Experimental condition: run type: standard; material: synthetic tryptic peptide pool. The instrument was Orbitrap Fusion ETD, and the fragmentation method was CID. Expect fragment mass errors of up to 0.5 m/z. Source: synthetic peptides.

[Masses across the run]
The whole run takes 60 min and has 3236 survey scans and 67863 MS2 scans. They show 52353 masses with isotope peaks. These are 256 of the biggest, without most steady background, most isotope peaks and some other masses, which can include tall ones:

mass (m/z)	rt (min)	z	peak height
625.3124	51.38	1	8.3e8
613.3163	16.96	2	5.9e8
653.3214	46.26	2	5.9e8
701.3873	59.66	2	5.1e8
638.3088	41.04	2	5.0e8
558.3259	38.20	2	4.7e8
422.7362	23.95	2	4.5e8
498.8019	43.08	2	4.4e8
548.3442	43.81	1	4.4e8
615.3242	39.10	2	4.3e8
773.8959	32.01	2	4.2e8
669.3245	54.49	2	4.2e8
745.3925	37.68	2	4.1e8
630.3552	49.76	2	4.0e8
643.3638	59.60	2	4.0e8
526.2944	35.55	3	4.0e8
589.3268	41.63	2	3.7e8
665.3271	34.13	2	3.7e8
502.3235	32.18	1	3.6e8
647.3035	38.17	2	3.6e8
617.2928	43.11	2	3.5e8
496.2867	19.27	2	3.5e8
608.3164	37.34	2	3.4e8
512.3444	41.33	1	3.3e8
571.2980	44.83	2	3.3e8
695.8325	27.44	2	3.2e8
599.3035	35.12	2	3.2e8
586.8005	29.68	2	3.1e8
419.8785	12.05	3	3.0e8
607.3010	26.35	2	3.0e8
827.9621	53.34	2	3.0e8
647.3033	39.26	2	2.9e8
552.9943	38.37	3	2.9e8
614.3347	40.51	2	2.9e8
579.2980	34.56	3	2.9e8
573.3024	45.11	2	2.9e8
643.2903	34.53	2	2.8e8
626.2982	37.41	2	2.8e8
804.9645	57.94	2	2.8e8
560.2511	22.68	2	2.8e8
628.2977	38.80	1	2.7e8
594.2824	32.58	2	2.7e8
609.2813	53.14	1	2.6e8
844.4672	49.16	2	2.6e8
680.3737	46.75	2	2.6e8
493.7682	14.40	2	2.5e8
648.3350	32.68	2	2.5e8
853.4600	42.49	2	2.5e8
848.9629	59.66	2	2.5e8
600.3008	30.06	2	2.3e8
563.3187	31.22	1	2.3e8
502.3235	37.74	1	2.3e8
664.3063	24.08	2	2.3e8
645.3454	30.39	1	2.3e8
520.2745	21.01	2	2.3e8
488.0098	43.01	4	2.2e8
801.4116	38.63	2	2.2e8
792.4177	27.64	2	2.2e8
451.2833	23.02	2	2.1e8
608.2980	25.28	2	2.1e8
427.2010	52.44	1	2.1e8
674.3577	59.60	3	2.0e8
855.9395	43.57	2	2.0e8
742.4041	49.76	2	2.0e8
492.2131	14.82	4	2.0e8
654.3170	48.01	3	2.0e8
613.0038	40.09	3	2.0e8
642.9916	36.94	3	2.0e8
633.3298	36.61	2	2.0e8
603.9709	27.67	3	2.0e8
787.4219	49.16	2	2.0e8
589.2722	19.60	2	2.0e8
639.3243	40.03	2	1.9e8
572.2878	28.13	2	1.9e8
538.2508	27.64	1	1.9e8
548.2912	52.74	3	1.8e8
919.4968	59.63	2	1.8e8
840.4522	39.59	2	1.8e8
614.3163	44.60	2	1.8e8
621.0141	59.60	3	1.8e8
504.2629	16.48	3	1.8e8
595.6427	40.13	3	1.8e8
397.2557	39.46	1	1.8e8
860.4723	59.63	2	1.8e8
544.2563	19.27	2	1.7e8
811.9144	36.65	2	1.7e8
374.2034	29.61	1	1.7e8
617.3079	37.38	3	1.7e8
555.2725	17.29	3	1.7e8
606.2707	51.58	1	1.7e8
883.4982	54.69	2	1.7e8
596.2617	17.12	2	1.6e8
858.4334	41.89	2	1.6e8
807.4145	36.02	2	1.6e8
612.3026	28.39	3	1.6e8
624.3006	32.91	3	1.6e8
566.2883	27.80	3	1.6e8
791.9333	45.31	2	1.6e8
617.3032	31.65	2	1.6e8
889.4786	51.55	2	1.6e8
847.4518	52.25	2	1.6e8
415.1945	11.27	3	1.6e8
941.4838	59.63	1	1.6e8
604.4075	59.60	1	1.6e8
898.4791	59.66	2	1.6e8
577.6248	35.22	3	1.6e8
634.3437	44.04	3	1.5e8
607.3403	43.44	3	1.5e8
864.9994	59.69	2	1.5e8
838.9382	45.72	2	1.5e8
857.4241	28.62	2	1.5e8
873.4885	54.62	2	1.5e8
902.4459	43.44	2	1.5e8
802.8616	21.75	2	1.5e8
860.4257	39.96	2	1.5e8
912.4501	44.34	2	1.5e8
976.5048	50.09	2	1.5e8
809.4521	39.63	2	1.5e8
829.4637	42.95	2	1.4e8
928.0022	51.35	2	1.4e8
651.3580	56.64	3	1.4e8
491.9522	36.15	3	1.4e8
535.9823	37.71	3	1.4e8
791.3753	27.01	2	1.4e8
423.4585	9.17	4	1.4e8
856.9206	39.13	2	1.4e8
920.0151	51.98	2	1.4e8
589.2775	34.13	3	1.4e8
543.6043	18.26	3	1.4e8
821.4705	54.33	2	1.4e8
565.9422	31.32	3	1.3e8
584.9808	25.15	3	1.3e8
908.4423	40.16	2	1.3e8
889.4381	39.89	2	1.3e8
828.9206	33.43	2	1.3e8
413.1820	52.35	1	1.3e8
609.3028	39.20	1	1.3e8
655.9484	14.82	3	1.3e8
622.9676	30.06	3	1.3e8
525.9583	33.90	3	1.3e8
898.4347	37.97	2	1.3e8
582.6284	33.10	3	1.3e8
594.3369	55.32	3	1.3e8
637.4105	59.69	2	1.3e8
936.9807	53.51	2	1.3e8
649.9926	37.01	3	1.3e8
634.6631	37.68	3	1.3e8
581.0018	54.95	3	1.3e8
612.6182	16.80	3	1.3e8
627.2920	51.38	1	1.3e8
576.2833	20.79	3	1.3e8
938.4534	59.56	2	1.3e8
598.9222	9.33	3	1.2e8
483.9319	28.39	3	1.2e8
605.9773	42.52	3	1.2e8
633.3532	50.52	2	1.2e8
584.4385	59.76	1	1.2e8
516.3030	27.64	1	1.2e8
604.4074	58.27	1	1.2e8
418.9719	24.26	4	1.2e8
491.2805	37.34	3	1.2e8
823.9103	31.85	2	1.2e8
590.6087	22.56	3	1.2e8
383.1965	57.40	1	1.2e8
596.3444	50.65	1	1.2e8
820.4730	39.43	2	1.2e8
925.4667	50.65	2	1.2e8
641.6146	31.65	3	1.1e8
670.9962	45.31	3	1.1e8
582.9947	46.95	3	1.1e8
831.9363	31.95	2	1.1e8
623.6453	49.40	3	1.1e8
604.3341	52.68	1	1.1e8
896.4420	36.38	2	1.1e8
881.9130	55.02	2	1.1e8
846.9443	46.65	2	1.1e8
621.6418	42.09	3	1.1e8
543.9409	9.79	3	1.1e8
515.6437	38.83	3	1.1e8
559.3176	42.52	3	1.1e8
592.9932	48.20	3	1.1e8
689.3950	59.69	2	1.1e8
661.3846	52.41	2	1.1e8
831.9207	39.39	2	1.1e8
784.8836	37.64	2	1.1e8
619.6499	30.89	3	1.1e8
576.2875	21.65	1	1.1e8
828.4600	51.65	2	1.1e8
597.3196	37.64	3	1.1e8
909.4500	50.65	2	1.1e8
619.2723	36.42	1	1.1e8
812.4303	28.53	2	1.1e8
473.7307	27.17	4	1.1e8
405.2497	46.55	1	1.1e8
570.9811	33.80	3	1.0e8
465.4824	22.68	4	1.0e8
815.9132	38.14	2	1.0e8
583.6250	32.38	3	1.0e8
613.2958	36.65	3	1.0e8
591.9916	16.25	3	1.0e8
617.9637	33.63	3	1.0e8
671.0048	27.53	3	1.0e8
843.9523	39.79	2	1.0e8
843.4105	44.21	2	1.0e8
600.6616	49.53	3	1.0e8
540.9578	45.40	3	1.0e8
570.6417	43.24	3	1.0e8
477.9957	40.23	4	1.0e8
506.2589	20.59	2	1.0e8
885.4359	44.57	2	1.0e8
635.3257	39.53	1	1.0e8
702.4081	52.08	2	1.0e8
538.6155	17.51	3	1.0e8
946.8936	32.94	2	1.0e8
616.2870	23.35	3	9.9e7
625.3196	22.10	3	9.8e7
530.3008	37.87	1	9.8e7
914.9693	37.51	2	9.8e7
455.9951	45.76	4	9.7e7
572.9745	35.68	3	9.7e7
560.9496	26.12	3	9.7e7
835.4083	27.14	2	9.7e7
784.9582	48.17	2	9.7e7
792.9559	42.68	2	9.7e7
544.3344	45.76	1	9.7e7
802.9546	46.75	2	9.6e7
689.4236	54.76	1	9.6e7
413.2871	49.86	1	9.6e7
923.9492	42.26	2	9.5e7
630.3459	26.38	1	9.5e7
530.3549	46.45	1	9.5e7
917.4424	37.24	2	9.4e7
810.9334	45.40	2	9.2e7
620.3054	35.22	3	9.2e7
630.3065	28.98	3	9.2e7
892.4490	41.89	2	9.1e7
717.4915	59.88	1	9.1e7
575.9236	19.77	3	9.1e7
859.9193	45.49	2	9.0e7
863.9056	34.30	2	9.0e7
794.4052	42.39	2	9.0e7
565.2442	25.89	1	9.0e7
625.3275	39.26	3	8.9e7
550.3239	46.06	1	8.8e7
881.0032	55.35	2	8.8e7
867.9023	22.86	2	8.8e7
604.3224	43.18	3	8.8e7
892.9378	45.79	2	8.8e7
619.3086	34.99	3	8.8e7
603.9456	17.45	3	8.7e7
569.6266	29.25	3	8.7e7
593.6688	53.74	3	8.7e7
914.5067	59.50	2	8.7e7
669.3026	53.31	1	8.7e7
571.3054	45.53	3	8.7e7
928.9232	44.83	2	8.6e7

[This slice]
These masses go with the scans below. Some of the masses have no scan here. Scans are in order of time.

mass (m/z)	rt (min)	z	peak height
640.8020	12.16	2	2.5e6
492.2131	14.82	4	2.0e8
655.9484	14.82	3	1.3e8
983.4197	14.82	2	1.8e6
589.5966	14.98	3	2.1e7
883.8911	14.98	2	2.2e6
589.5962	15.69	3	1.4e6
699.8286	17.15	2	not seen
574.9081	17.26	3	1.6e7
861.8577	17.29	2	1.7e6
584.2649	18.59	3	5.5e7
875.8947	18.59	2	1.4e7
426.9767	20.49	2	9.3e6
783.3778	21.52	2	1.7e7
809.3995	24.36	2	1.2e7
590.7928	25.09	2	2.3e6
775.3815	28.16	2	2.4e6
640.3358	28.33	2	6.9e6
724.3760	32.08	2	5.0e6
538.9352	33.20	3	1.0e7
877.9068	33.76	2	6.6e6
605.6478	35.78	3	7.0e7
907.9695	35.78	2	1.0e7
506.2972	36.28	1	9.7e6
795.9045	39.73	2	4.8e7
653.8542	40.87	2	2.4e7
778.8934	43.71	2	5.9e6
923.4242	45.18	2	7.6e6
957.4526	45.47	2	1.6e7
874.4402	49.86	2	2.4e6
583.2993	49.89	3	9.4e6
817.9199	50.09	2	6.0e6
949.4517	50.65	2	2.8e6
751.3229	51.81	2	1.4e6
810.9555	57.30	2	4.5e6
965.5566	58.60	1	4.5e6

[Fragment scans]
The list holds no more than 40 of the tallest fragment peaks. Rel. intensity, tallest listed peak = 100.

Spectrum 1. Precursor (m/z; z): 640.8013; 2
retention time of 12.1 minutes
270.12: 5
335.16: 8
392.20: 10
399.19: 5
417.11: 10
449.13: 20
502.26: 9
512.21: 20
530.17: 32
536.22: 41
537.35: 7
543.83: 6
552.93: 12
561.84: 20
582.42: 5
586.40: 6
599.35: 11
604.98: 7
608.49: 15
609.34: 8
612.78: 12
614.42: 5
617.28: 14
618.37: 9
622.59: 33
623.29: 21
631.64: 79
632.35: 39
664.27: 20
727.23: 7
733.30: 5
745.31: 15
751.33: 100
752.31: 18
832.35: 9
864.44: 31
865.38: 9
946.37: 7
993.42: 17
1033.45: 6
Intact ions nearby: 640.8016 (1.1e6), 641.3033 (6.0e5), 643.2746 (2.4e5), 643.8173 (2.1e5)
Leading candidate: ASEELSQSGGSTK
ID confidence: very strong, 99%
Could also be: n/a
Explained peaks: y3 = 335.16, y4 = 392.20, y5 = 449.13, y6 = 536.22, y7 = 664.27, y8 = 751.33, y9 = 864.44, y10 = 993.42, y11²⁺ = 561.84, b4 = 417.11, b5 = 530.17, b6 = 617.28, b7 = 745.31, b8 = 832.35, b10 = 946.37, b11 = 1033.45, y8-H2O = 733.30, y11-H2O²⁺ = 552.93, b3-H2O = 270.12, b4-H2O = 399.19, b5-H2O = 512.21, b7-H2O = 727.23, a5 = 502.26, parent-H2O²⁺ = 631.64, y6 iso1 = 537.35, y8 iso1 = 752.31, y9 iso1 = 865.38

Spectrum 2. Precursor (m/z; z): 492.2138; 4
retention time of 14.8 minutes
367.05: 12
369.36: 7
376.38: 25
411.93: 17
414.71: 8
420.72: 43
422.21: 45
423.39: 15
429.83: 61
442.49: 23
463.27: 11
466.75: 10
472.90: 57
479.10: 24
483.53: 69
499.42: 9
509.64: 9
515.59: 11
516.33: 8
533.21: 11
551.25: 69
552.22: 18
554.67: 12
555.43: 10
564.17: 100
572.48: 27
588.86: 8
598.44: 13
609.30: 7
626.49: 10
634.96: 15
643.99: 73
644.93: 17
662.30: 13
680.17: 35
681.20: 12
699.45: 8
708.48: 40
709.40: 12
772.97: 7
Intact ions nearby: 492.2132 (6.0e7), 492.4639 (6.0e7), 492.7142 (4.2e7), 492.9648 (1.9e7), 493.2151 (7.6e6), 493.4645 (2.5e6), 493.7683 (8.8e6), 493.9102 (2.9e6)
Leading candidate: ALHTADKPYEC(cam)EEC(cam)DK
ID confidence: strong, 85%
Could also be: ALHTGEKPYEC(cam)EEC(cam)DK (very weak, 5%)
Another sequence also explains some of the peaks.
Explained peaks for the leading candidate: y3 = 422.21, y4 = 551.25, y5 = 680.17, y6²⁺ = 420.72, b6 = 609.30, b7²⁺ = 369.36, b9²⁺ = 499.42, b10²⁺ = 564.17, b11²⁺ = 643.99, b11³⁺ = 429.83, b12²⁺ = 708.48, b12³⁺ = 472.90, y4-H2O = 533.21, y5-H2O = 662.30, y4 iso1 = 552.22, y5 iso1 = 681.20

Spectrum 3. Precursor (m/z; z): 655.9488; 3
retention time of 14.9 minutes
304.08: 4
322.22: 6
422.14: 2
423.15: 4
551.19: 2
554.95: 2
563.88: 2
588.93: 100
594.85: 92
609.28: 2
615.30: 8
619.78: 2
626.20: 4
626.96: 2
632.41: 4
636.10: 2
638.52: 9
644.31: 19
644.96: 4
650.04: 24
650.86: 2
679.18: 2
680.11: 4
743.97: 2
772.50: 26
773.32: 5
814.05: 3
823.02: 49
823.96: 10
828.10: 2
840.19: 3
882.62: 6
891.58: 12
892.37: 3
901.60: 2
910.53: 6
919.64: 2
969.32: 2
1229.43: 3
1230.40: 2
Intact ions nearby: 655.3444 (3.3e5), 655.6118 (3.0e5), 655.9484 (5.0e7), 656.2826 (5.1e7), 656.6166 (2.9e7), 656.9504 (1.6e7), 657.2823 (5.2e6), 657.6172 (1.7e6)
Leading candidate: ALHTGEKPYEC(cam)EEC(cam)DK
ID confidence: strong, 90%
Could also be: ALHTADKPYEC(cam)EEC(cam)DK (very weak, 10%)
Another sequence also explains some of the peaks.
Explained peaks for the leading candidate: y3 = 422.14, y4 = 551.19, y5 = 680.11, y6 = 840.19, y7 = 969.32, y9 = 1229.43, y9²⁺ = 615.30, y11²⁺ = 743.97, y12²⁺ = 772.50, y13²⁺ = 823.02, y14²⁺ = 891.58, y14³⁺ = 594.85, y15³⁺ = 632.41, b3 = 322.22, b4 = 423.15, b6 = 609.28, b15²⁺ = 910.53, b3-H2O = 304.08, y14-H2O³⁺ or y14-NH3³⁺ = 588.93, parent-H2O³⁺ = 650.04, y9 iso1 = 1230.40

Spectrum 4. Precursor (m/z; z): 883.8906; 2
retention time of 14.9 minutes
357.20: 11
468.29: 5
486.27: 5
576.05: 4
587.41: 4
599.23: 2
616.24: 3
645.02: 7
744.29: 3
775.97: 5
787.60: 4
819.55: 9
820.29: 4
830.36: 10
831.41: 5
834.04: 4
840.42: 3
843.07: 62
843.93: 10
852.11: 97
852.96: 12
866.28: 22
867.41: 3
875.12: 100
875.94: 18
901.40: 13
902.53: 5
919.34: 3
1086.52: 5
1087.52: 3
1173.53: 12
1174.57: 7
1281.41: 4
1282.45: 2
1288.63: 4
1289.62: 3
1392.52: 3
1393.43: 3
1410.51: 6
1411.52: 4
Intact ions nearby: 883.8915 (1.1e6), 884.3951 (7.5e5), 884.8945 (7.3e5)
Leading candidate: ESM(ox)DDSGKASQEEPLK
ID confidence: very strong, 99%
Could also be: n/a
Explained peaks: y3 = 357.20, y4 = 486.27, y7 = 830.36, y8 = 901.40, y10 = 1086.52, y11 = 1173.53, y11²⁺ = 587.41, y12 = 1288.63, y12²⁺ = 645.02, y14²⁺ = 775.97, y15²⁺ = 819.55, b8 = 866.28, b12 = 1281.41, b13 = 1410.51, y4-H2O = 468.29, b5-H2O = 576.05, b9-H2O = 919.34, b13-H2O = 1392.52, b13-NH3 = 1393.43, parent-H2O²⁺ = 875.12, y7 iso1 = 831.41, b8 iso1 = 867.41, y8 iso1 = 902.53, y10 iso1 = 1087.52, y11 iso1 = 1174.57, b12 iso1 = 1282.45, y12 iso1 = 1289.62, b13 iso1 = 1411.52

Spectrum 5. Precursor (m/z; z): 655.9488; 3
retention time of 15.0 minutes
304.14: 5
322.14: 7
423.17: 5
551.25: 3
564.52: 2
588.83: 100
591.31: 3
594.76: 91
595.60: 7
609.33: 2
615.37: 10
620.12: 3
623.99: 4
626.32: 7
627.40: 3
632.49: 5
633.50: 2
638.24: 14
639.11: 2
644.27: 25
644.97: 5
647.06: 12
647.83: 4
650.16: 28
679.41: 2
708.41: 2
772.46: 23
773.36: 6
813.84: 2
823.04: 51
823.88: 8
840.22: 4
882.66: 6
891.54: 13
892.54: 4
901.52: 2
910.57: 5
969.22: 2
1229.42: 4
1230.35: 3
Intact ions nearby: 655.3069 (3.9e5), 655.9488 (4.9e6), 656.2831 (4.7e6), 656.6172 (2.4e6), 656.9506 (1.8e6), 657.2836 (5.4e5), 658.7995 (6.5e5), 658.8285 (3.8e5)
The same precursor as scan 3 and at about the same time. Shared peaks include that scan's y6, y7, y9, y9²⁺, y12²⁺, y13²⁺, y14²⁺ and y14³⁺.
Leading candidate: ALHTGEKPYEC(cam)EEC(cam)DK
ID confidence: moderate, 80%
Could also be: ALHTADKPYEC(cam)EEC(cam)DK (very weak, 20%)
Another sequence also explains some of the peaks.
Explained peaks for the leading candidate: y4 = 551.25, y6 = 840.22, y7 = 969.22, y9 = 1229.42, y9²⁺ = 615.37, y10²⁺ = 679.41, y12²⁺ = 772.46, y13²⁺ = 823.04, y14²⁺ = 891.54, y14³⁺ = 594.76, b3 = 322.14, b4 = 423.17, b6 = 609.33, b11²⁺ = 644.27, b12²⁺ = 708.41, b15²⁺ = 910.57, y13-H2O²⁺ = 813.84, y14-H2O³⁺ = 588.83, b3-H2O = 304.14, b6-H2O = 591.31, parent-H2O³⁺ = 650.16, y9 iso1 = 1230.35

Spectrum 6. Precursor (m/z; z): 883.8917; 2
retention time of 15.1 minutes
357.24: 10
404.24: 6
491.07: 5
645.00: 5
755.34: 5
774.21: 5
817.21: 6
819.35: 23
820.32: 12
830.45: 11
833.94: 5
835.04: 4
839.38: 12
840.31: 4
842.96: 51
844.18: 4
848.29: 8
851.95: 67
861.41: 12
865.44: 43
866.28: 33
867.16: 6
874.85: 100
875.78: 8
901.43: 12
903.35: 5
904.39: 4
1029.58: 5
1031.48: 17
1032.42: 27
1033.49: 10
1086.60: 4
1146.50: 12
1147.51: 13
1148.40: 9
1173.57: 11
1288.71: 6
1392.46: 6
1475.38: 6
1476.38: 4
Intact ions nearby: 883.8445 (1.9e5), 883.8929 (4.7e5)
Same precursor as scan 4 and at about the same time. Shared peaks include that scan's y3, y7, y8, y10, y11, y12, y12²⁺ and y15²⁺.
Leading candidate: ESM(ox)DDSGKASQEEPLK
ID confidence: very strong, 99%
Could also be: n/a
Explained peaks: y3 = 357.24, y7 = 830.45, y8 = 901.43, y9 = 1029.58, y10 = 1086.60, y11 = 1173.57, y12 = 1288.71, y12²⁺ = 645.00, y15²⁺ = 819.35, b8-H2O = 848.29, b13-H2O = 1392.46, parent-H2O²⁺ = 874.85

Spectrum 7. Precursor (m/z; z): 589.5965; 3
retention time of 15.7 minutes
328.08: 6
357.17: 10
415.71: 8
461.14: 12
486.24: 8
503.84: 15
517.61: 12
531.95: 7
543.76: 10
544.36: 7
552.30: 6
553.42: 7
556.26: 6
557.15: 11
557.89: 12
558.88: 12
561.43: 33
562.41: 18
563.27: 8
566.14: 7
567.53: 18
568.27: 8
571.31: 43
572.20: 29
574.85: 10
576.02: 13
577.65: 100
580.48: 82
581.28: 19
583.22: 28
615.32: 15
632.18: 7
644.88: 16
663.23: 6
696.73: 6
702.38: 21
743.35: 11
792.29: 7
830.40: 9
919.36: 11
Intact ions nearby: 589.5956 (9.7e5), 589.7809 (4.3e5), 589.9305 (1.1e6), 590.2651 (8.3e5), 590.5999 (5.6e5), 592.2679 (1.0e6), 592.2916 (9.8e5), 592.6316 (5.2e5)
The same neutral mass as scan 4, at another charge. The peaks in common include scan 4's y3, y4, y7 and y12²⁺.
Leading candidate: ESM(ox)DDSGKASQEEPLK
ID confidence: very strong, 99%
Could also be: n/a
Explained peaks: y3 = 357.17, y4 = 486.24, y5 = 615.32, y6 = 743.35, y7 = 830.40, y7²⁺ = 415.71, y10²⁺ = 543.76, y12²⁺ = 644.88, y13²⁺ = 702.38, y14³⁺ = 517.61, b4-H2O = 461.14, b6-H2O = 663.23, b9-H2O = 919.36, b10-H2O²⁺ = 503.84, b12-H2O²⁺ = 632.18, b13-H2O²⁺ = 696.73, a5 = 566.14

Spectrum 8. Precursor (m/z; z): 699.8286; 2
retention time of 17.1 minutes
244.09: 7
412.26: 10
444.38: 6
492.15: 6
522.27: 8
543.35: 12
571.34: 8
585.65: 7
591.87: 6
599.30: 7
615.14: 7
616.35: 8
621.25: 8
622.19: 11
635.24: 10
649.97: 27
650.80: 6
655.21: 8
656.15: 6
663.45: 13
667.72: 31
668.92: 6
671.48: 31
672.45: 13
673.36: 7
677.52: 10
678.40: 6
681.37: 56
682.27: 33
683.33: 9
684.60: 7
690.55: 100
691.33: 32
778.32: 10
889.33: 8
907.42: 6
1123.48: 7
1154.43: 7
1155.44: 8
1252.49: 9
Leading candidate: no peptide assigned

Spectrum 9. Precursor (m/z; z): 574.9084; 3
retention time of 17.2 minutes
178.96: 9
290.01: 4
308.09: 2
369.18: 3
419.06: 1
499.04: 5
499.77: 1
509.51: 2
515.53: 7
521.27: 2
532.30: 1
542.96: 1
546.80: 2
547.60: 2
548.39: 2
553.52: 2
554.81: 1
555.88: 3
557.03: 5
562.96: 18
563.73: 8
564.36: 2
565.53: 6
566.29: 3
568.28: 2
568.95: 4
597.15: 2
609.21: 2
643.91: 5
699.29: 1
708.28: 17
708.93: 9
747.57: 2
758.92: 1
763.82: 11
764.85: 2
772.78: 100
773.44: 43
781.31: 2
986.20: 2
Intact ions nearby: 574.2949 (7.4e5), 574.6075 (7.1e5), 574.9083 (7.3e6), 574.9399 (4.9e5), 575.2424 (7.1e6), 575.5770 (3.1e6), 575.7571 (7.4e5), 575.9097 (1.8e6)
Against scan 2, this peptide measures about 243.12 Da lighter. The peaks in common include scan 2's b7²⁺, b9²⁺, b11²⁺ and b12²⁺. Moved by the same mass: that scan's y3 to 178.96 (y1 here), y4 to 308.09 (y2 here).
Leading candidate: ALHTADKPYEC(cam)EEC(cam)
ID confidence: strong, 85%
Could also be: n/a
Explained peaks: y1 = 178.96, y2 = 308.09, y4 = 597.15, b7²⁺ = 369.18, b9²⁺ = 499.04, b11²⁺ = 643.91, b12²⁺ = 708.28, b13²⁺ = 772.78, y2-H2O = 290.01, b13-H2O²⁺ = 763.82, parent-H2O³⁺ = 568.95

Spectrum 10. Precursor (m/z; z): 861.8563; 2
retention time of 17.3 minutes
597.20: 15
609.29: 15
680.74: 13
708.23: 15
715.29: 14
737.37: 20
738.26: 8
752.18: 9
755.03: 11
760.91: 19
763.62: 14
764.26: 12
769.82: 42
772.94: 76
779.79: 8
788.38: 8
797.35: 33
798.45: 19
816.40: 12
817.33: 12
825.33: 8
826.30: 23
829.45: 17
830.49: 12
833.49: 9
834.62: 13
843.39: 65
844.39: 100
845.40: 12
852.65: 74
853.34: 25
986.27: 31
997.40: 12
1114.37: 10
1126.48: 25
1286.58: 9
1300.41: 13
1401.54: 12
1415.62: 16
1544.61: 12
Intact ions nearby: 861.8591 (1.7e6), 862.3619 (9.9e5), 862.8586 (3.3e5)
Leading candidate: ALHTADKPYEC(cam)EEC(cam)
ID confidence: strong, 85%
Could also be: n/a
Explained peaks: y4 = 597.20, y7 = 986.27, y8 = 1114.37, y10 = 1300.41, y11 = 1401.54, y12²⁺ = 769.82, y13²⁺ = 826.30, b6 = 609.29, b7 = 737.37, b9 = 997.40, b10 = 1126.48, b11 = 1286.58, b12 = 1415.62, b13 = 1544.61, b13²⁺ = 772.94, y5-H2O = 708.23, y12-H2O²⁺ = 760.91, b8-H2O = 816.40, b8-NH3 or y13-H2O²⁺ = 817.33, parent-H2O²⁺ = 852.65, b7 iso1 = 738.26

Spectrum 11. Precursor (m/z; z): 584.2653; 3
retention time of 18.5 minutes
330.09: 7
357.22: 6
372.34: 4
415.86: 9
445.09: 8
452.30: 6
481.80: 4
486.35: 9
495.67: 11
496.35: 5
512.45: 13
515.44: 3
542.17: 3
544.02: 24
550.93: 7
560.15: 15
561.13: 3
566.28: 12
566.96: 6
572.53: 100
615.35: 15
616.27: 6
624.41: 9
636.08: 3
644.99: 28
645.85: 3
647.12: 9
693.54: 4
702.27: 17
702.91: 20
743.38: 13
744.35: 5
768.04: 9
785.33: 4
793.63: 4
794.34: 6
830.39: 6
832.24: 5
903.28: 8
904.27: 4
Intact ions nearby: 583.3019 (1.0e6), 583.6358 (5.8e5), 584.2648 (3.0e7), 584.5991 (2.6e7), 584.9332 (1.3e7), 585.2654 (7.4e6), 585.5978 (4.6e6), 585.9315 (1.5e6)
Compared with scan 4, the neutral mass is about 15.99 Da lighter. The peaks in common include scan 4's y3, y4, y7 and y12²⁺. Moved by the same mass, divided by the ion's charge: that scan's y14²⁺ to 768.04.
Leading candidate: ESMDDSGKASQEEPLK
ID confidence: very strong, 99%
Could also be: n/a
Explained peaks: y3 = 357.22, y4 = 486.35, y5 = 615.35, y6 = 743.38, y6²⁺ = 372.34, y7 = 830.39, y7²⁺ = 415.86, y9²⁺ = 515.44, y10²⁺ = 544.02, y12²⁺ = 644.99, y13²⁺ = 702.27, y14²⁺ = 768.04, y14³⁺ = 512.45, b3-H2O = 330.09, b4-H2O = 445.09, b5-H2O = 560.15, b6-H2O = 647.12, b10-H2O²⁺ = 495.67, b12-H2O²⁺ = 624.41, b5-H2O iso1 = 561.13, y5 iso1 = 616.27, y6 iso1 = 744.35

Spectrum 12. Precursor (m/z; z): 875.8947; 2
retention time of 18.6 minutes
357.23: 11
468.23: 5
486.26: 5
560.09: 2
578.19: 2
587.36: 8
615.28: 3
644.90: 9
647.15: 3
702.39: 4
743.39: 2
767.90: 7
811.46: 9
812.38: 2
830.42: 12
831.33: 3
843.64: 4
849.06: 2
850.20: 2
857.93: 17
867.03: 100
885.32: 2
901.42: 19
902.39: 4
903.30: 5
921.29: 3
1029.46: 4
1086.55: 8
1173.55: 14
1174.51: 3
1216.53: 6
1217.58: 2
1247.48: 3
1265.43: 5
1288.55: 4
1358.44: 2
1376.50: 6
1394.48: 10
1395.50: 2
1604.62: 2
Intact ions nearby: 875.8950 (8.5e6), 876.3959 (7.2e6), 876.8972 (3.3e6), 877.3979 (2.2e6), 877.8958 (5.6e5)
Same neutral mass as scan 11, at another charge and at about the same time. Shared peaks include that scan's y3, y4, y5, y6, y7, y12²⁺, y13²⁺ and y14²⁺.
Leading candidate: ESMDDSGKASQEEPLK
ID confidence: very strong, 99%
Could also be: n/a
Explained peaks: y3 = 357.23, y4 = 486.26, y5 = 615.28, y6 = 743.39, y7 = 830.42, y8 = 901.42, y9 = 1029.46, y10 = 1086.55, y11 = 1173.55, y11²⁺ = 587.36, y12 = 1288.55, y12²⁺ = 644.90, y13²⁺ = 702.39, y14²⁺ = 767.90, y15²⁺ = 811.46, b5 = 578.19, b8 = 850.20, b9 = 921.29, b12 = 1265.43, b13 = 1394.48, y4-H2O = 468.23, b5-H2O = 560.09, b6-H2O = 647.15, b9-H2O = 903.30, b12-H2O = 1247.48, b13-H2O = 1376.50, parent-H2O²⁺ = 867.03, y7 iso1 = 831.33, y8 iso1 = 902.39, y11 iso1 = 1174.51, b13 iso1 = 1395.50

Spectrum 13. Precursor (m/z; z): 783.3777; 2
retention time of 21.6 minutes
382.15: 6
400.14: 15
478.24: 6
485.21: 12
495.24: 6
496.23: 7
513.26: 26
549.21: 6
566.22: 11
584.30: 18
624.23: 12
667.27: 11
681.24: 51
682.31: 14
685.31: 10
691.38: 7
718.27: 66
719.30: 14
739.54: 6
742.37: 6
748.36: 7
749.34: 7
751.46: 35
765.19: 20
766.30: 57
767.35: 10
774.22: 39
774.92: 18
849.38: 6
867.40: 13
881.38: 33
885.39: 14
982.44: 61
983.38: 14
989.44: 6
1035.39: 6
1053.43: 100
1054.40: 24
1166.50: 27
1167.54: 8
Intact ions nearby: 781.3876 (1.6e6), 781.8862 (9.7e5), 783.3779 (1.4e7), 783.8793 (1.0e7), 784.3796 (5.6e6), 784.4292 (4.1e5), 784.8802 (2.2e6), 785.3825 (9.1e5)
Leading candidate: SPSQIATVTGNM(ox)ESK
ID confidence: very strong, 99%
Could also be: n/a
Explained peaks: y5 = 624.23, y6 = 681.24, y8 = 881.38, y9 = 982.44, y10 = 1053.43, y11 = 1166.50, y13²⁺ = 691.38, b4 = 400.14, b5 = 513.26, b6 = 584.30, b7 = 685.31, b9 = 885.39, y7-NH3 = 765.19, y10-H2O = 1035.39, b4-H2O = 382.15, b5-H2O = 495.24, b5-NH3 = 496.23, b6-H2O = 566.22, b7-H2O = 667.27, b8-H2O = 766.30, b9-H2O = 867.40, a5 = 485.21, parent-H2O²⁺ = 774.22, y6 iso1 = 682.31, y9 iso1 = 983.38, y10 iso1 = 1054.40, y11 iso1 = 1167.54

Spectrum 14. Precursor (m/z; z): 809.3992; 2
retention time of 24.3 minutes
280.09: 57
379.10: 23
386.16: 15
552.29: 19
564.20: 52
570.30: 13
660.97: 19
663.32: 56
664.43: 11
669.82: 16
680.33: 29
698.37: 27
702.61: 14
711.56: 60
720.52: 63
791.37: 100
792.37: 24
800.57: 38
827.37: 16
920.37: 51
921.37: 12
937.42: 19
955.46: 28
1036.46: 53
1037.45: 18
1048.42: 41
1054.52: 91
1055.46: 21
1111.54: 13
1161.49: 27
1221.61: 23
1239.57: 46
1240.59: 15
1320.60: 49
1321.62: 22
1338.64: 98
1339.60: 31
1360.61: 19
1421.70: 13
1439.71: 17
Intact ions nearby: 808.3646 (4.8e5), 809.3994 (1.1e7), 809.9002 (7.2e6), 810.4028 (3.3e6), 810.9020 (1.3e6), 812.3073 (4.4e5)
Leading candidate: EKAQLQEQVGQVTC(cam)
ID confidence: very strong, 99%
Could also be: n/a
Explained peaks: y2 = 280.09, y3 = 379.10, y5 = 564.20, y6 = 663.32, y7 = 791.37, y8 = 920.37, y9 = 1048.42, y10 = 1161.49, y12 = 1360.61, b5 = 570.30, b6 = 698.37, b7 = 827.37, b8 = 955.46, b9 = 1054.52, b10 = 1111.54, b11 = 1239.57, b12 = 1338.64, b12²⁺ = 669.82, b13 = 1439.71, b13²⁺ = 720.52, b5-H2O = 552.29, b6-H2O = 680.33, b8-H2O = 937.42, b9-H2O = 1036.46, b11-H2O = 1221.61, b12-H2O = 1320.60, b13-H2O = 1421.70, parent-H2O²⁺ = 800.57, y6 iso1 = 664.43, y7 iso1 = 792.37, y8 iso1 = 921.37, b9 iso1 = 1055.46, b11 iso1 = 1240.59, b12 iso1 = 1339.60

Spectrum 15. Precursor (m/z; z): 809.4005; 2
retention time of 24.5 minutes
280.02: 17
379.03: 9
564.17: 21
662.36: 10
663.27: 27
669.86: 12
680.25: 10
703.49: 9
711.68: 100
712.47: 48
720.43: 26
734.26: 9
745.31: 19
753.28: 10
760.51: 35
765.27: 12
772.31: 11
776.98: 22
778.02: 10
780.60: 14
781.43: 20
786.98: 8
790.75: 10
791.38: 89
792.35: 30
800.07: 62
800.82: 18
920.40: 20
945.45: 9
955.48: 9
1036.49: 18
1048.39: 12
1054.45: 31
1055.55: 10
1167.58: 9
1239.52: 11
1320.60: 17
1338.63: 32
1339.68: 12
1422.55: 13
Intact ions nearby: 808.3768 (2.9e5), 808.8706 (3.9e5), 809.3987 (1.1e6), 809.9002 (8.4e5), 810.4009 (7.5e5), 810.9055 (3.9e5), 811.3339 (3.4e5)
The same precursor as scan 14 and at about the same time. Recurring here: scan 14's b13²⁺, y2, y3, y5, y6, y7, y8 and y9.
Leading candidate: EKAQLQEQVGQVTC(cam)
ID confidence: very strong, 99%
Could also be: n/a
Explained peaks: y2 = 280.02, y3 = 379.03, y5 = 564.17, y6 = 663.27, y7 = 791.38, y8 = 920.40, y9 = 1048.39, y13²⁺ = 745.31, b8 = 955.48, b9 = 1054.45, b11 = 1239.52, b12 = 1338.63, b12²⁺ = 669.86, b13²⁺ = 720.43, b6-H2O = 680.25, b9-H2O = 1036.49, b12-H2O = 1320.60, parent-H2O²⁺ = 800.07, y7 iso1 = 792.35, b9 iso1 = 1055.55, b12 iso1 = 1339.68

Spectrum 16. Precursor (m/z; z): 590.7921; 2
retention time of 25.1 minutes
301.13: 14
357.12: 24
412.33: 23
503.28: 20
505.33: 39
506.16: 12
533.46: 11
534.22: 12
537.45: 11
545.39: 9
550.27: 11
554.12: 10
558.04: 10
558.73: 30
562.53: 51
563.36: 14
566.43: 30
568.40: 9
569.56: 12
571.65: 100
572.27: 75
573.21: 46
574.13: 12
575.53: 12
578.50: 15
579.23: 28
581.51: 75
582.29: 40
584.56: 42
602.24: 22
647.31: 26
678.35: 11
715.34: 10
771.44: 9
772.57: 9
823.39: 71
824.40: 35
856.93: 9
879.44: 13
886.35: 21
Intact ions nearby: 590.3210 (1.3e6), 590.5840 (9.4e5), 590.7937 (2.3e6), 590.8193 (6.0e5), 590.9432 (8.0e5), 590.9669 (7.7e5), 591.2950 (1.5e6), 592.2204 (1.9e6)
Leading candidate: M(ox)FGNIVNQNK
ID confidence: moderate, 75%
Could also be: n/a
Explained peaks: y4 = 503.28, y5 = 602.24, y6 = 715.34, y8 = 886.35, b5 = 579.23, b6 = 678.35, parent-H2O²⁺ = 581.51

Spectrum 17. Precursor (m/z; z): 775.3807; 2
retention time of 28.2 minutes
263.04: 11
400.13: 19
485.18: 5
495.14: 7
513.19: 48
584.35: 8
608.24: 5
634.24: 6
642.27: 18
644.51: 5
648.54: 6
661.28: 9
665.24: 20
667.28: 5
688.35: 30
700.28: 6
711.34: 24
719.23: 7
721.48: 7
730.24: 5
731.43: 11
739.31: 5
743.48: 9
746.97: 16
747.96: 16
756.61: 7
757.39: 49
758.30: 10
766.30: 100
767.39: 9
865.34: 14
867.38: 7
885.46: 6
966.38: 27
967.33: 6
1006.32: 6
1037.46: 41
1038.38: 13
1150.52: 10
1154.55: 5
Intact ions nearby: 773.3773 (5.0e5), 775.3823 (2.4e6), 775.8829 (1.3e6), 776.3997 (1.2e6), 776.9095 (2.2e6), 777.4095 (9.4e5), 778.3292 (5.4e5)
Against scan 13, the neutral mass is about 15.99 Da lighter. The peaks in common include scan 13's b4, b5, b6 and b9. Shifted by that mass: that scan's y5 to 608.24, y6 to 665.24, y8 to 865.34, y9 to 966.38, y10 to 1037.46.
Leading candidate: SPSQIATVTGNMESK
ID confidence: very strong, 98%
Could also be: n/a
Explained peaks: y5 = 608.24, y6 = 665.24, y8 = 865.34, y9 = 966.38, y10 = 1037.46, y11 = 1150.52, b4 = 400.13, b5 = 513.19, b6 = 584.35, b9 = 885.46, b5-H2O = 495.14, b7-H2O = 667.28, b9-H2O = 867.38, a5 = 485.18, y9 iso1 = 967.33, y10 iso1 = 1038.38

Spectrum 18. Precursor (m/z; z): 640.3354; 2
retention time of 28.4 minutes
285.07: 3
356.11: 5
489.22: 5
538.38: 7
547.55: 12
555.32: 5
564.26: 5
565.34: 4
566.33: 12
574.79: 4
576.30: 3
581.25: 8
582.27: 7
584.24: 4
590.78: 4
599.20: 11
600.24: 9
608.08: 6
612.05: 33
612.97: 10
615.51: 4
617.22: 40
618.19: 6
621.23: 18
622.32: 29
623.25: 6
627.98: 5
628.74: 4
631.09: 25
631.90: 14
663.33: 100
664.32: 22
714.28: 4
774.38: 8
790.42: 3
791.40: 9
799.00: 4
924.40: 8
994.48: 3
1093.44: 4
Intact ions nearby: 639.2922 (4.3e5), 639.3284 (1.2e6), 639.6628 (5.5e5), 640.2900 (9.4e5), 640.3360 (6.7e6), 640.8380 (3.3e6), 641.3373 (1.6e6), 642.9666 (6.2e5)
Leading candidate: VSSSQQPPLHSL
ID confidence: very strong, 99%
Could also be: n/a
Explained peaks: y3 = 356.11, y5 = 566.33, y6 = 663.33, y7 = 791.40, y10 = 1093.44, y10²⁺ = 547.55, y11²⁺ = 590.78, b5 = 489.22, b6 = 617.22, b7 = 714.28, b9 = 924.40, b11²⁺ = 574.79, y7-NH3 = 774.38, b6-H2O = 599.20, parent-H2O²⁺ = 631.09, b6 iso1 = 618.19, y6 iso1 = 664.32

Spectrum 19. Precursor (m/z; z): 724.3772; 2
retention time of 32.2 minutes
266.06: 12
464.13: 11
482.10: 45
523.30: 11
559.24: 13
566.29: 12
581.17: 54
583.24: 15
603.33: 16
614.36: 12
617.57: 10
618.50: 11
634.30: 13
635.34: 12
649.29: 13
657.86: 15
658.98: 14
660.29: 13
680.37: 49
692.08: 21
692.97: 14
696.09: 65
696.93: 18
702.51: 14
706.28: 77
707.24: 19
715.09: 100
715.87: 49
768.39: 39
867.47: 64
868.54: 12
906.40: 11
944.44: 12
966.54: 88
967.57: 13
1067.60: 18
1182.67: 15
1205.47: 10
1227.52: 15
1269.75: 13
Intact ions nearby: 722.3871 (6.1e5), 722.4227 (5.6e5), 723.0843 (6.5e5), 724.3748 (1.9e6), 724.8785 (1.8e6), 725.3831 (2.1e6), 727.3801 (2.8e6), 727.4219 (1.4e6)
Leading candidate: IENGKLIVVTDSC(cam)
ID confidence: very strong, 99%
Could also be: n/a
Explained peaks: y2 = 266.06, y4 = 482.10, y5 = 581.17, y6 = 680.37, y8 = 906.40, y11 = 1205.47, y11²⁺ = 603.33, b7 = 768.39, b8 = 867.47, b9 = 966.54, b10 = 1067.60, b11 = 1182.67, b12 = 1269.75, y4-H2O = 464.13, parent-H2O²⁺ = 715.09, b8 iso1 = 868.54, b9 iso1 = 967.57

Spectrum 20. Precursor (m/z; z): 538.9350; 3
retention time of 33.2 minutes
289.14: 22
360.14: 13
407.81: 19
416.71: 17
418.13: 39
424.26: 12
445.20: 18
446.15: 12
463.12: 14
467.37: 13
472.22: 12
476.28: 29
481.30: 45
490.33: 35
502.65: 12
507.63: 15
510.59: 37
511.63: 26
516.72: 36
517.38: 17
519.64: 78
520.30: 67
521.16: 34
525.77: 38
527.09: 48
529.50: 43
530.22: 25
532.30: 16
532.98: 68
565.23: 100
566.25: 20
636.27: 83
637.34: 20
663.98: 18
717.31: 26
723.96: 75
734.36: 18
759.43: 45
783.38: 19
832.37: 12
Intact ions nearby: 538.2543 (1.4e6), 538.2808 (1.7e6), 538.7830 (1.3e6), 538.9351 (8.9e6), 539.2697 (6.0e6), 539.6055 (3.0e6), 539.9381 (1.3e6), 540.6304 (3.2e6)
Leading candidate: PATKFGETFAFENR
ID confidence: very strong, 99%
Could also be: n/a
Explained peaks: y2 = 289.14, y3 = 418.13, y4 = 565.23, y5 = 636.27, y6 = 783.38, y12²⁺ = 723.96, y13²⁺ = 759.43, b8 = 832.37, b8²⁺ = 416.71, b9²⁺ = 490.33, b10²⁺ = 525.77, b12²⁺ = 663.98, b8-H2O²⁺ = 407.81, parent-H2O³⁺ = 532.98, y4 iso1 = 566.25, y5 iso1 = 637.34

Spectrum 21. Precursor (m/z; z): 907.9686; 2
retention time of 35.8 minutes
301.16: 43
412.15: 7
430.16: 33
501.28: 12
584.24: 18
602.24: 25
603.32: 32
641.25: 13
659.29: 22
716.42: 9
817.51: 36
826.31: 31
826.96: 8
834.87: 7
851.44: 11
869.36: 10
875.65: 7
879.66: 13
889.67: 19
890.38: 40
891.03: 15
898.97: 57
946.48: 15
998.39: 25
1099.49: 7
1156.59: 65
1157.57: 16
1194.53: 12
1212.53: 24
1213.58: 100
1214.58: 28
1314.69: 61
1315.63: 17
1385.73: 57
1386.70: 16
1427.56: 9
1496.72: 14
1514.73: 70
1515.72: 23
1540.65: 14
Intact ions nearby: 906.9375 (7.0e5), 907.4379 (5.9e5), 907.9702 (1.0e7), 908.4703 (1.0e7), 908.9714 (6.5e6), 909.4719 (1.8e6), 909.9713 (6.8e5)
Leading candidate: YHEATGPLETISQLQK
ID confidence: very strong, 99%
Could also be: n/a
Explained peaks: y5 = 603.32, y6 = 716.42, y7 = 817.51, y8 = 946.48, y10 = 1156.59, y11 = 1213.58, y12 = 1314.69, y13 = 1385.73, y14 = 1514.73, y15²⁺ = 826.31, b2 = 301.16, b3 = 430.16, b4 = 501.28, b5 = 602.24, b6 = 659.29, b8 = 869.36, b9 = 998.39, b10 = 1099.49, b11 = 1212.53, b13 = 1427.56, b14 = 1540.65, b15²⁺ = 834.87, y14-H2O = 1496.72, b3-H2O = 412.15, b5-H2O = 584.24, b6-H2O = 641.25, b8-H2O = 851.44, b11-H2O = 1194.53, parent-H2O²⁺ = 898.97, y10 iso1 = 1157.57, y11 iso1 = 1214.58, y12 iso1 = 1315.63, y13 iso1 = 1386.70, y14 iso1 = 1515.72

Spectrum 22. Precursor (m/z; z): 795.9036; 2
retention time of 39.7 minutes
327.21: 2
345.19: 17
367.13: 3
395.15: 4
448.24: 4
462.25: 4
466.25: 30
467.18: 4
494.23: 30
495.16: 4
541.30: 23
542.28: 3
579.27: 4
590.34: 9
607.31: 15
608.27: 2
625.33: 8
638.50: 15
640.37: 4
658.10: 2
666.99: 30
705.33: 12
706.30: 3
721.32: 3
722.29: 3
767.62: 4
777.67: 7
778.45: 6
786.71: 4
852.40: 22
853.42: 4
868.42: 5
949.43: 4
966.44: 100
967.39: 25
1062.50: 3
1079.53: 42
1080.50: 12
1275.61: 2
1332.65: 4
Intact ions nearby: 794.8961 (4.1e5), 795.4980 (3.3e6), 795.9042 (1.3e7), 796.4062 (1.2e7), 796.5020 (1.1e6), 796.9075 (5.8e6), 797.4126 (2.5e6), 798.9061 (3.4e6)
Leading candidate: EEGPVINFDGATTLK
ID confidence: very strong, 99%
Could also be: n/a
Explained peaks: y4 = 462.25, y6 = 590.34, y7 = 705.33, y8 = 852.40, y9 = 966.44, y10 = 1079.53, y12 = 1275.61, y12²⁺ = 638.50, y13 = 1332.65, y13²⁺ = 666.99, b6 = 625.33, y9-NH3 = 949.43, y10-NH3 = 1062.50, b4-H2O = 395.15, b5-H2O = 494.23, b6-H2O = 607.31, b7-H2O = 721.32, b8-H2O = 868.42, y7 iso1 = 706.30, y8 iso1 = 853.42, y9 iso1 = 967.39, y10 iso1 = 1080.50

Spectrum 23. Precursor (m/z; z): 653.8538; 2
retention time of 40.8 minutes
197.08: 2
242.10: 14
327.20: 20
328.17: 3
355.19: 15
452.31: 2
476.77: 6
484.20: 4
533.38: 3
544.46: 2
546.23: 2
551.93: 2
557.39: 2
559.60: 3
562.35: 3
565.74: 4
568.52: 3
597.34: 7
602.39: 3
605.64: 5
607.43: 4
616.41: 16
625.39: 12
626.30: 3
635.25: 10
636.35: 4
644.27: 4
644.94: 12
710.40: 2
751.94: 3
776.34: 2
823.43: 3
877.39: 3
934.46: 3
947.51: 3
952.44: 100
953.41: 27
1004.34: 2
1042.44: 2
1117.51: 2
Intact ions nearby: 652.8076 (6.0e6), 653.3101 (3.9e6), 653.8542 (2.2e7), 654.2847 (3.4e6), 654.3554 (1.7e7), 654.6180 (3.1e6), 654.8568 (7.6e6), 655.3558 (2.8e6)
Leading candidate: IGAIPEEIGHLTG
ID confidence: very strong, 99%
Could also be: n/a
Explained peaks: y5 = 484.20, y6 = 597.34, y9 = 952.44, y9²⁺ = 476.77, y10²⁺ = 533.38, b3 = 242.10, b4 = 355.19, b5 = 452.31, b7 = 710.40, b8 = 823.43, b12²⁺ = 616.41, y9-H2O = 934.46, a4 = 327.20, parent-H2O²⁺ = 644.94, y9 iso1 = 953.41

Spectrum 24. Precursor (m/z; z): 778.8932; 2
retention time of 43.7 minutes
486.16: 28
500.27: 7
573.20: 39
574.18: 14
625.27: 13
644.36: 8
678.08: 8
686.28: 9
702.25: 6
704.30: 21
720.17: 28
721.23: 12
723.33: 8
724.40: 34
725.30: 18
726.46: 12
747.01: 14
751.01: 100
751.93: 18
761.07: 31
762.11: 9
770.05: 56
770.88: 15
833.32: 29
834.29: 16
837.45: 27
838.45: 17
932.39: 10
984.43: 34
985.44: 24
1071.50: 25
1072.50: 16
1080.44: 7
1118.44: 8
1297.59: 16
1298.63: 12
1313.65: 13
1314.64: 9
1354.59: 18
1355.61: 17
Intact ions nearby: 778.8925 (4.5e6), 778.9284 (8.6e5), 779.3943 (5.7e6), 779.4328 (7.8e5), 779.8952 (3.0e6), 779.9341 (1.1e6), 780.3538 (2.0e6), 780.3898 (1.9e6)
Leading candidate: NLHIFVIM(ox)SPEGPS
ID confidence: very strong, 99%
Could also be: n/a
Explained peaks: y5 = 486.16, y6 = 573.20, y7 = 720.17, y8 = 833.32, y9 = 932.39, b5 = 625.27, b6 = 724.40, b7 = 837.45, b8 = 984.43, b9 = 1071.50, b11 = 1297.59, b12 = 1354.59, b12²⁺ = 678.08, y7-H2O = 702.25, parent-H2O²⁺ = 770.05, y6 iso1 = 574.18, y7 iso1 = 721.23, b6 iso1 = 725.30, y8 iso1 = 834.29, b7 iso1 = 838.45, b8 iso1 = 985.44, b9 iso1 = 1072.50, b11 iso1 = 1298.63, b12 iso1 = 1355.61

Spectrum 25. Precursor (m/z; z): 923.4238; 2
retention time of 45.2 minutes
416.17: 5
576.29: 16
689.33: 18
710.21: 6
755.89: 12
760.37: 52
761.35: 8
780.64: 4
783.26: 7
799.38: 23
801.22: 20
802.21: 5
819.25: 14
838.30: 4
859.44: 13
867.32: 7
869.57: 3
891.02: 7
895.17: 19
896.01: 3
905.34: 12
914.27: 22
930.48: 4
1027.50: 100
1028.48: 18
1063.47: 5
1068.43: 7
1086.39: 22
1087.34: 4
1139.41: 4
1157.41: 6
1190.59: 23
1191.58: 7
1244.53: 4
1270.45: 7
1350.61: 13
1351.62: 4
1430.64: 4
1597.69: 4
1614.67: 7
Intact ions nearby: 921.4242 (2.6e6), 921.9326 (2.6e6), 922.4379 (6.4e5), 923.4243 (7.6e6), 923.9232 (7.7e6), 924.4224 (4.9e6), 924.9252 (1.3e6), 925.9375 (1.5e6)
Leading candidate: TFSC(cam)C(cam)YPAVALC(cam)ALGR
ID confidence: very strong, 99%
Could also be: n/a
Explained peaks: y4 = 416.17, y5 = 576.29, y6 = 689.33, y7 = 760.37, y8 = 859.44, y9 = 930.48, y10 = 1027.50, y11 = 1190.59, y12 = 1350.61, y13²⁺ = 755.89, y14 = 1597.69, y14²⁺ = 799.38, b6 = 819.25, b9 = 1086.39, b10 = 1157.41, b11 = 1270.45, b12 = 1430.64, b14 = 1614.67, b6-H2O = 801.22, b9-H2O = 1068.43, b10-H2O = 1139.41, parent-H2O²⁺ = 914.27, y7 iso1 = 761.35, y10 iso1 = 1028.48, b9 iso1 = 1087.34, y11 iso1 = 1191.58, y12 iso1 = 1351.62

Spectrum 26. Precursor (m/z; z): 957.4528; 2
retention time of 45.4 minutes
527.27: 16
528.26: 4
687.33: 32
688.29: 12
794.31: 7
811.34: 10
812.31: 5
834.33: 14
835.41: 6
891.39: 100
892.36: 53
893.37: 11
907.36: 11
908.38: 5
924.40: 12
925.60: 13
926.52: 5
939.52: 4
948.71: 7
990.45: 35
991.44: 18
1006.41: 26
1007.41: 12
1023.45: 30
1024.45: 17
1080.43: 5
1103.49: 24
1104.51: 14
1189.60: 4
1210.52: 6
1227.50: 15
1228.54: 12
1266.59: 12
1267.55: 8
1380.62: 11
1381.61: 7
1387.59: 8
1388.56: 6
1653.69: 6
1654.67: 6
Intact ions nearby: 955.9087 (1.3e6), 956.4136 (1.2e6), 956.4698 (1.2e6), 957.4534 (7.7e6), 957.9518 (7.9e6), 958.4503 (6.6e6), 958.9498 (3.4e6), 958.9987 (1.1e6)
Leading candidate: IM(ox)C(cam)LNYLVGFC(cam)PEGPK
ID confidence: very strong, 99%
Could also be: n/a
Explained peaks: y5 = 527.27, y6 = 687.33, y7 = 834.33, y8 = 891.39, y9 = 990.45, y10 = 1103.49, y11 = 1266.59, y12 = 1380.62, b6 = 811.34, b7 = 924.40, b8 = 1023.45, b9 = 1080.43, b10 = 1227.50, b11 = 1387.59, b6-NH3 = 794.31, b7-NH3 = 907.36, b8-NH3 = 1006.41, b10-NH3 = 1210.52, y5 iso1 = 528.26, y6 iso1 = 688.29, b6 iso1 = 812.31, y7 iso1 = 835.41, y8 iso1 = 892.36, b7-NH3 iso1 = 908.38, y9 iso1 = 991.44, b8-NH3 iso1 = 1007.41, b8 iso1 = 1024.45, y10 iso1 = 1104.51, b10 iso1 = 1228.54, y11 iso1 = 1267.55, y12 iso1 = 1381.61, b11 iso1 = 1388.56

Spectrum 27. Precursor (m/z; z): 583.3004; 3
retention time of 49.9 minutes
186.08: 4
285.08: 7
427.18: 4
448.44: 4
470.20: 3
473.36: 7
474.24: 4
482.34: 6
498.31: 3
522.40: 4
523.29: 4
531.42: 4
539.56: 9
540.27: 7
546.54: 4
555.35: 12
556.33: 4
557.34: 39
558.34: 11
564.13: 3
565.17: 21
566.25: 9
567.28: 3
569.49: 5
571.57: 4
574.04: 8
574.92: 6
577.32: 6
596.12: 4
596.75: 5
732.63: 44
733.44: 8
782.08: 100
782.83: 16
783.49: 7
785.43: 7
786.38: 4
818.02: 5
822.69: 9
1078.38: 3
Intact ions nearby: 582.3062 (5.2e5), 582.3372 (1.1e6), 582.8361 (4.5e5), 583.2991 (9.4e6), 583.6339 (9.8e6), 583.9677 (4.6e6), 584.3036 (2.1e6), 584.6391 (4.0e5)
Leading candidate: NAVSHFFC(cam)DIPSLLK
ID confidence: very strong, 99%
Could also be: n/a
Explained peaks: y5 = 557.34, y12²⁺ = 732.63, y13²⁺ = 782.08, b2 = 186.08, b3 = 285.08, b8²⁺ = 482.34, b9 = 1078.38, b9²⁺ or y14-H2O³⁺ = 539.56, y5 iso1 = 558.34

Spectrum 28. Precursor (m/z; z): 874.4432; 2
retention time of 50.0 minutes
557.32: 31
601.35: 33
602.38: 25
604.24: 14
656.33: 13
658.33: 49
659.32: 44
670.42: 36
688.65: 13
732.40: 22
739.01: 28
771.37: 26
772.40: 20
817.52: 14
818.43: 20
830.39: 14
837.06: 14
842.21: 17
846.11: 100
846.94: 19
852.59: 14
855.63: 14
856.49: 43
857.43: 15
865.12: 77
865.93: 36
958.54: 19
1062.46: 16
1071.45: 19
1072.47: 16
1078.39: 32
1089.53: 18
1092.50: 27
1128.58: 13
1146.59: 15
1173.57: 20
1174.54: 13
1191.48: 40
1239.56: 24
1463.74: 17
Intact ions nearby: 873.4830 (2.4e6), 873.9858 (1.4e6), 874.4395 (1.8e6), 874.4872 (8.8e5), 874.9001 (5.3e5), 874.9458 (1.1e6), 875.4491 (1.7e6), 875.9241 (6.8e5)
The same neutral mass as scan 27, at another charge and at about the same time. The peaks in common include scan 27's b9, y5 and y12²⁺.
Leading candidate: NAVSHFFC(cam)DIPSLLK
ID confidence: very strong, 99%
Could also be: n/a
Explained peaks: y5 = 557.32, y6 = 670.42, y9 = 1092.50, y10 = 1239.56, y12 = 1463.74, y12²⁺ = 732.40, y14²⁺ = 817.52, b6 = 656.33, b9 = 1078.39, b10 = 1191.48, b10-H2O = 1173.57, parent-H2O²⁺ = 865.12, b10-H2O iso1 = 1174.54

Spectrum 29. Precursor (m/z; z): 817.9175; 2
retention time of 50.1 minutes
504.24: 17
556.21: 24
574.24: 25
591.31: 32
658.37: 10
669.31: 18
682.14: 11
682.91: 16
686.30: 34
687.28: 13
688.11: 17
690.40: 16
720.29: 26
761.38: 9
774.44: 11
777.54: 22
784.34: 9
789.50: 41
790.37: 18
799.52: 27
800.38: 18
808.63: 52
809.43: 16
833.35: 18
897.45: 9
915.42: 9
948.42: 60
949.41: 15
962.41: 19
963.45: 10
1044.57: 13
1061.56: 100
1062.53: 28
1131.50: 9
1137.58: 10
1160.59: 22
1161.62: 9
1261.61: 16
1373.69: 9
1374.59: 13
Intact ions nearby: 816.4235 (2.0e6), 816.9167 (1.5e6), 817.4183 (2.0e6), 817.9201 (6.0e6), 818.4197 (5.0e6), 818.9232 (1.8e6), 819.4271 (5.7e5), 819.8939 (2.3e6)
Leading candidate: MELTVIDLESEISR
ID confidence: very strong, 99%
Could also be: n/a
Explained peaks: y4 = 504.24, y5 = 591.31, y6 = 720.29, y7 = 833.35, y8 = 948.42, y9 = 1061.56, y10 = 1160.59, y11 = 1261.61, y12 = 1374.59, y12²⁺ = 688.11, b5 = 574.24, b8 = 915.42, b9 = 1044.57, b10 = 1131.50, b12 = 1373.69, b5-H2O = 556.21, b6-H2O = 669.31, b7-H2O = 784.34, b8-H2O = 897.45, parent-H2O²⁺ = 808.63, y8 iso1 = 949.41, y9 iso1 = 1062.53, y10 iso1 = 1161.62

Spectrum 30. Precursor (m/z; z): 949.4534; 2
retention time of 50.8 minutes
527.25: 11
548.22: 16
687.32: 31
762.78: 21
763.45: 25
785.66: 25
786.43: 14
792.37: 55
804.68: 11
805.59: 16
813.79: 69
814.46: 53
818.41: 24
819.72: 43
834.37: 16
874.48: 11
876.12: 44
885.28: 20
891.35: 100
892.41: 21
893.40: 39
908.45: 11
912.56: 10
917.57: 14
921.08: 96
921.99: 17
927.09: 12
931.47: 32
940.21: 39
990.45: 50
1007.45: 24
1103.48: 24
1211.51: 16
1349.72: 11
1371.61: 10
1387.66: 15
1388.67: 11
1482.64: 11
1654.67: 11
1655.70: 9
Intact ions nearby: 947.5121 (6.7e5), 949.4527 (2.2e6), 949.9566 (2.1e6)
Against scan 26, the neutral mass is about 16.00 Da lighter. The peaks in common include that scan's y5, y6, y7, y8, y9 and y10. Shifted by that mass: scan 26's b7 to 908.45, b8 to 1007.45, b10 to 1211.51, b11 to 1371.61.
Leading candidate: IMC(cam)LNYLVGFC(cam)PEGPK
ID confidence: very strong, 99%
Could also be: n/a
Explained peaks: y5 = 527.25, y6 = 687.32, y7 = 834.37, y8 = 891.35, y9 = 990.45, y10 = 1103.48, y15²⁺ = 893.40, b7 = 908.45, b8 = 1007.45, b10 = 1211.51, b11 = 1371.61, b14 = 1654.67, y14-H2O²⁺ = 818.41, parent-H2O²⁺ = 940.21, y8 iso1 = 892.41, b14 iso1 = 1655.70

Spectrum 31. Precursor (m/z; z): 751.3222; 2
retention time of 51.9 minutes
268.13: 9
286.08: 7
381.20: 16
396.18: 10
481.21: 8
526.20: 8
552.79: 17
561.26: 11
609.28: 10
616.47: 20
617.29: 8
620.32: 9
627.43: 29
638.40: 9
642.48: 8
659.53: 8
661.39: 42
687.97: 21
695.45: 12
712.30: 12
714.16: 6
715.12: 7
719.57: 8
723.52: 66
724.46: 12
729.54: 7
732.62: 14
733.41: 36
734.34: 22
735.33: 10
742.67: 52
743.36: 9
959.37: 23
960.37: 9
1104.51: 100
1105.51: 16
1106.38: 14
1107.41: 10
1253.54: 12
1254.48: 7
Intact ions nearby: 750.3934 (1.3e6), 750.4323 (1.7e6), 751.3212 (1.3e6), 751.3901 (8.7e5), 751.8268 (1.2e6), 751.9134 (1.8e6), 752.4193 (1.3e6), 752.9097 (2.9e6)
Leading candidate: TFFFSC(cam)WC(cam)HPL
ID confidence: very strong, 99%
Could also be: n/a
Explained peaks: y4 = 526.20, y5 = 712.30, y7 = 959.37, y9 = 1253.54, y9²⁺ = 627.43, b3 = 396.18, parent-H2O²⁺ = 742.67, y7 iso1 = 960.37, y9 iso1 = 1254.48

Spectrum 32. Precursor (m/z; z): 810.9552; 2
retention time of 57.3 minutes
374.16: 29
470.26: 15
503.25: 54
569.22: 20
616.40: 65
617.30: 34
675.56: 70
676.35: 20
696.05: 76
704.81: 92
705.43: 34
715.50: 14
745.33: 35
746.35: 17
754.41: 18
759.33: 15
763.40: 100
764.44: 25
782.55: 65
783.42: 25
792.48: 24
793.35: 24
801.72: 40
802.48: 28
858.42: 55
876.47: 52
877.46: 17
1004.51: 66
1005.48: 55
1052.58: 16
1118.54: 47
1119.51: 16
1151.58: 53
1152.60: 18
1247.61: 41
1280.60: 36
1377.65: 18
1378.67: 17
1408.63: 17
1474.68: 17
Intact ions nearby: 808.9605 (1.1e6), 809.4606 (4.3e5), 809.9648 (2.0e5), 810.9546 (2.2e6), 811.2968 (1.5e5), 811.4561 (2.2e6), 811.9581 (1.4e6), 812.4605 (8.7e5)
Leading candidate: LVQEFQIFLENLK
ID confidence: very strong, 99%
Could also be: n/a
Explained peaks: y3 = 374.16, y4 = 503.25, y5 = 616.40, y6 = 763.40, y7 = 876.47, y8 = 1004.51, y9 = 1151.58, y10 = 1280.60, y11 = 1408.63, y11²⁺ = 704.81, y12²⁺ = 754.41, b4 = 470.26, b6 = 745.33, b7 = 858.42, b9 = 1118.54, b10 = 1247.61, b12 = 1474.68, parent-H2O²⁺ = 801.72, y6 iso1 = 764.44, y7 iso1 = 877.46, b9 iso1 = 1119.51, y9 iso1 = 1152.60

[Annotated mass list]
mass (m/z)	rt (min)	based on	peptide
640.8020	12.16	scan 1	ASEELSQSGGSTK
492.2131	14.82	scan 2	ALHTADKPYEC(cam)EEC(cam)DK
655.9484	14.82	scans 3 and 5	ALHTGEKPYEC(cam)EEC(cam)DK
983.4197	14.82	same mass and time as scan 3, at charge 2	ALHTGEKPYEC(cam)EEC(cam)DK
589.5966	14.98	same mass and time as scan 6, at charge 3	ESM(ox)DDSGKASQEEPLK
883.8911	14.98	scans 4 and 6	ESM(ox)DDSGKASQEEPLK
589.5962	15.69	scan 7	ESM(ox)DDSGKASQEEPLK
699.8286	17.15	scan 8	no label
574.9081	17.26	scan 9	ALHTADKPYEC(cam)EEC(cam)
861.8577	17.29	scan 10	ALHTADKPYEC(cam)EEC(cam)
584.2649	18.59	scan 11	ESMDDSGKASQEEPLK
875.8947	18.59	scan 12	ESMDDSGKASQEEPLK
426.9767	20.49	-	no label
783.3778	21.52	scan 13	SPSQIATVTGNM(ox)ESK
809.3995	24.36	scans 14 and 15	EKAQLQEQVGQVTC(cam)
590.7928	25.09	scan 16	M(ox)FGNIVNQNK (uncertain)
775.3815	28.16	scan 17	SPSQIATVTGNMESK
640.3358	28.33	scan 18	VSSSQQPPLHSL
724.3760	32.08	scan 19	IENGKLIVVTDSC(cam)
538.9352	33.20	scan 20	PATKFGETFAFENR
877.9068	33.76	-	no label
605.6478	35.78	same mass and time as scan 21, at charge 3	YHEATGPLETISQLQK
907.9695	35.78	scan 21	YHEATGPLETISQLQK
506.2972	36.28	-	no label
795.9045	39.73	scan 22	EEGPVINFDGATTLK
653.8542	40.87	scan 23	IGAIPEEIGHLTG
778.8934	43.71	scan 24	NLHIFVIM(ox)SPEGPS
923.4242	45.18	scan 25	TFSC(cam)C(cam)YPAVALC(cam)ALGR
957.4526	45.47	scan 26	IM(ox)C(cam)LNYLVGFC(cam)PEGPK
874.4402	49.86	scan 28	NAVSHFFC(cam)DIPSLLK
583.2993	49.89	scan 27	NAVSHFFC(cam)DIPSLLK
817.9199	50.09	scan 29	MELTVIDLESEISR
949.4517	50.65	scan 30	IMC(cam)LNYLVGFC(cam)PEGPK
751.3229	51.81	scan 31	TFFFSC(cam)WC(cam)HPL
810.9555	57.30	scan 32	LVQEFQIFLENLK
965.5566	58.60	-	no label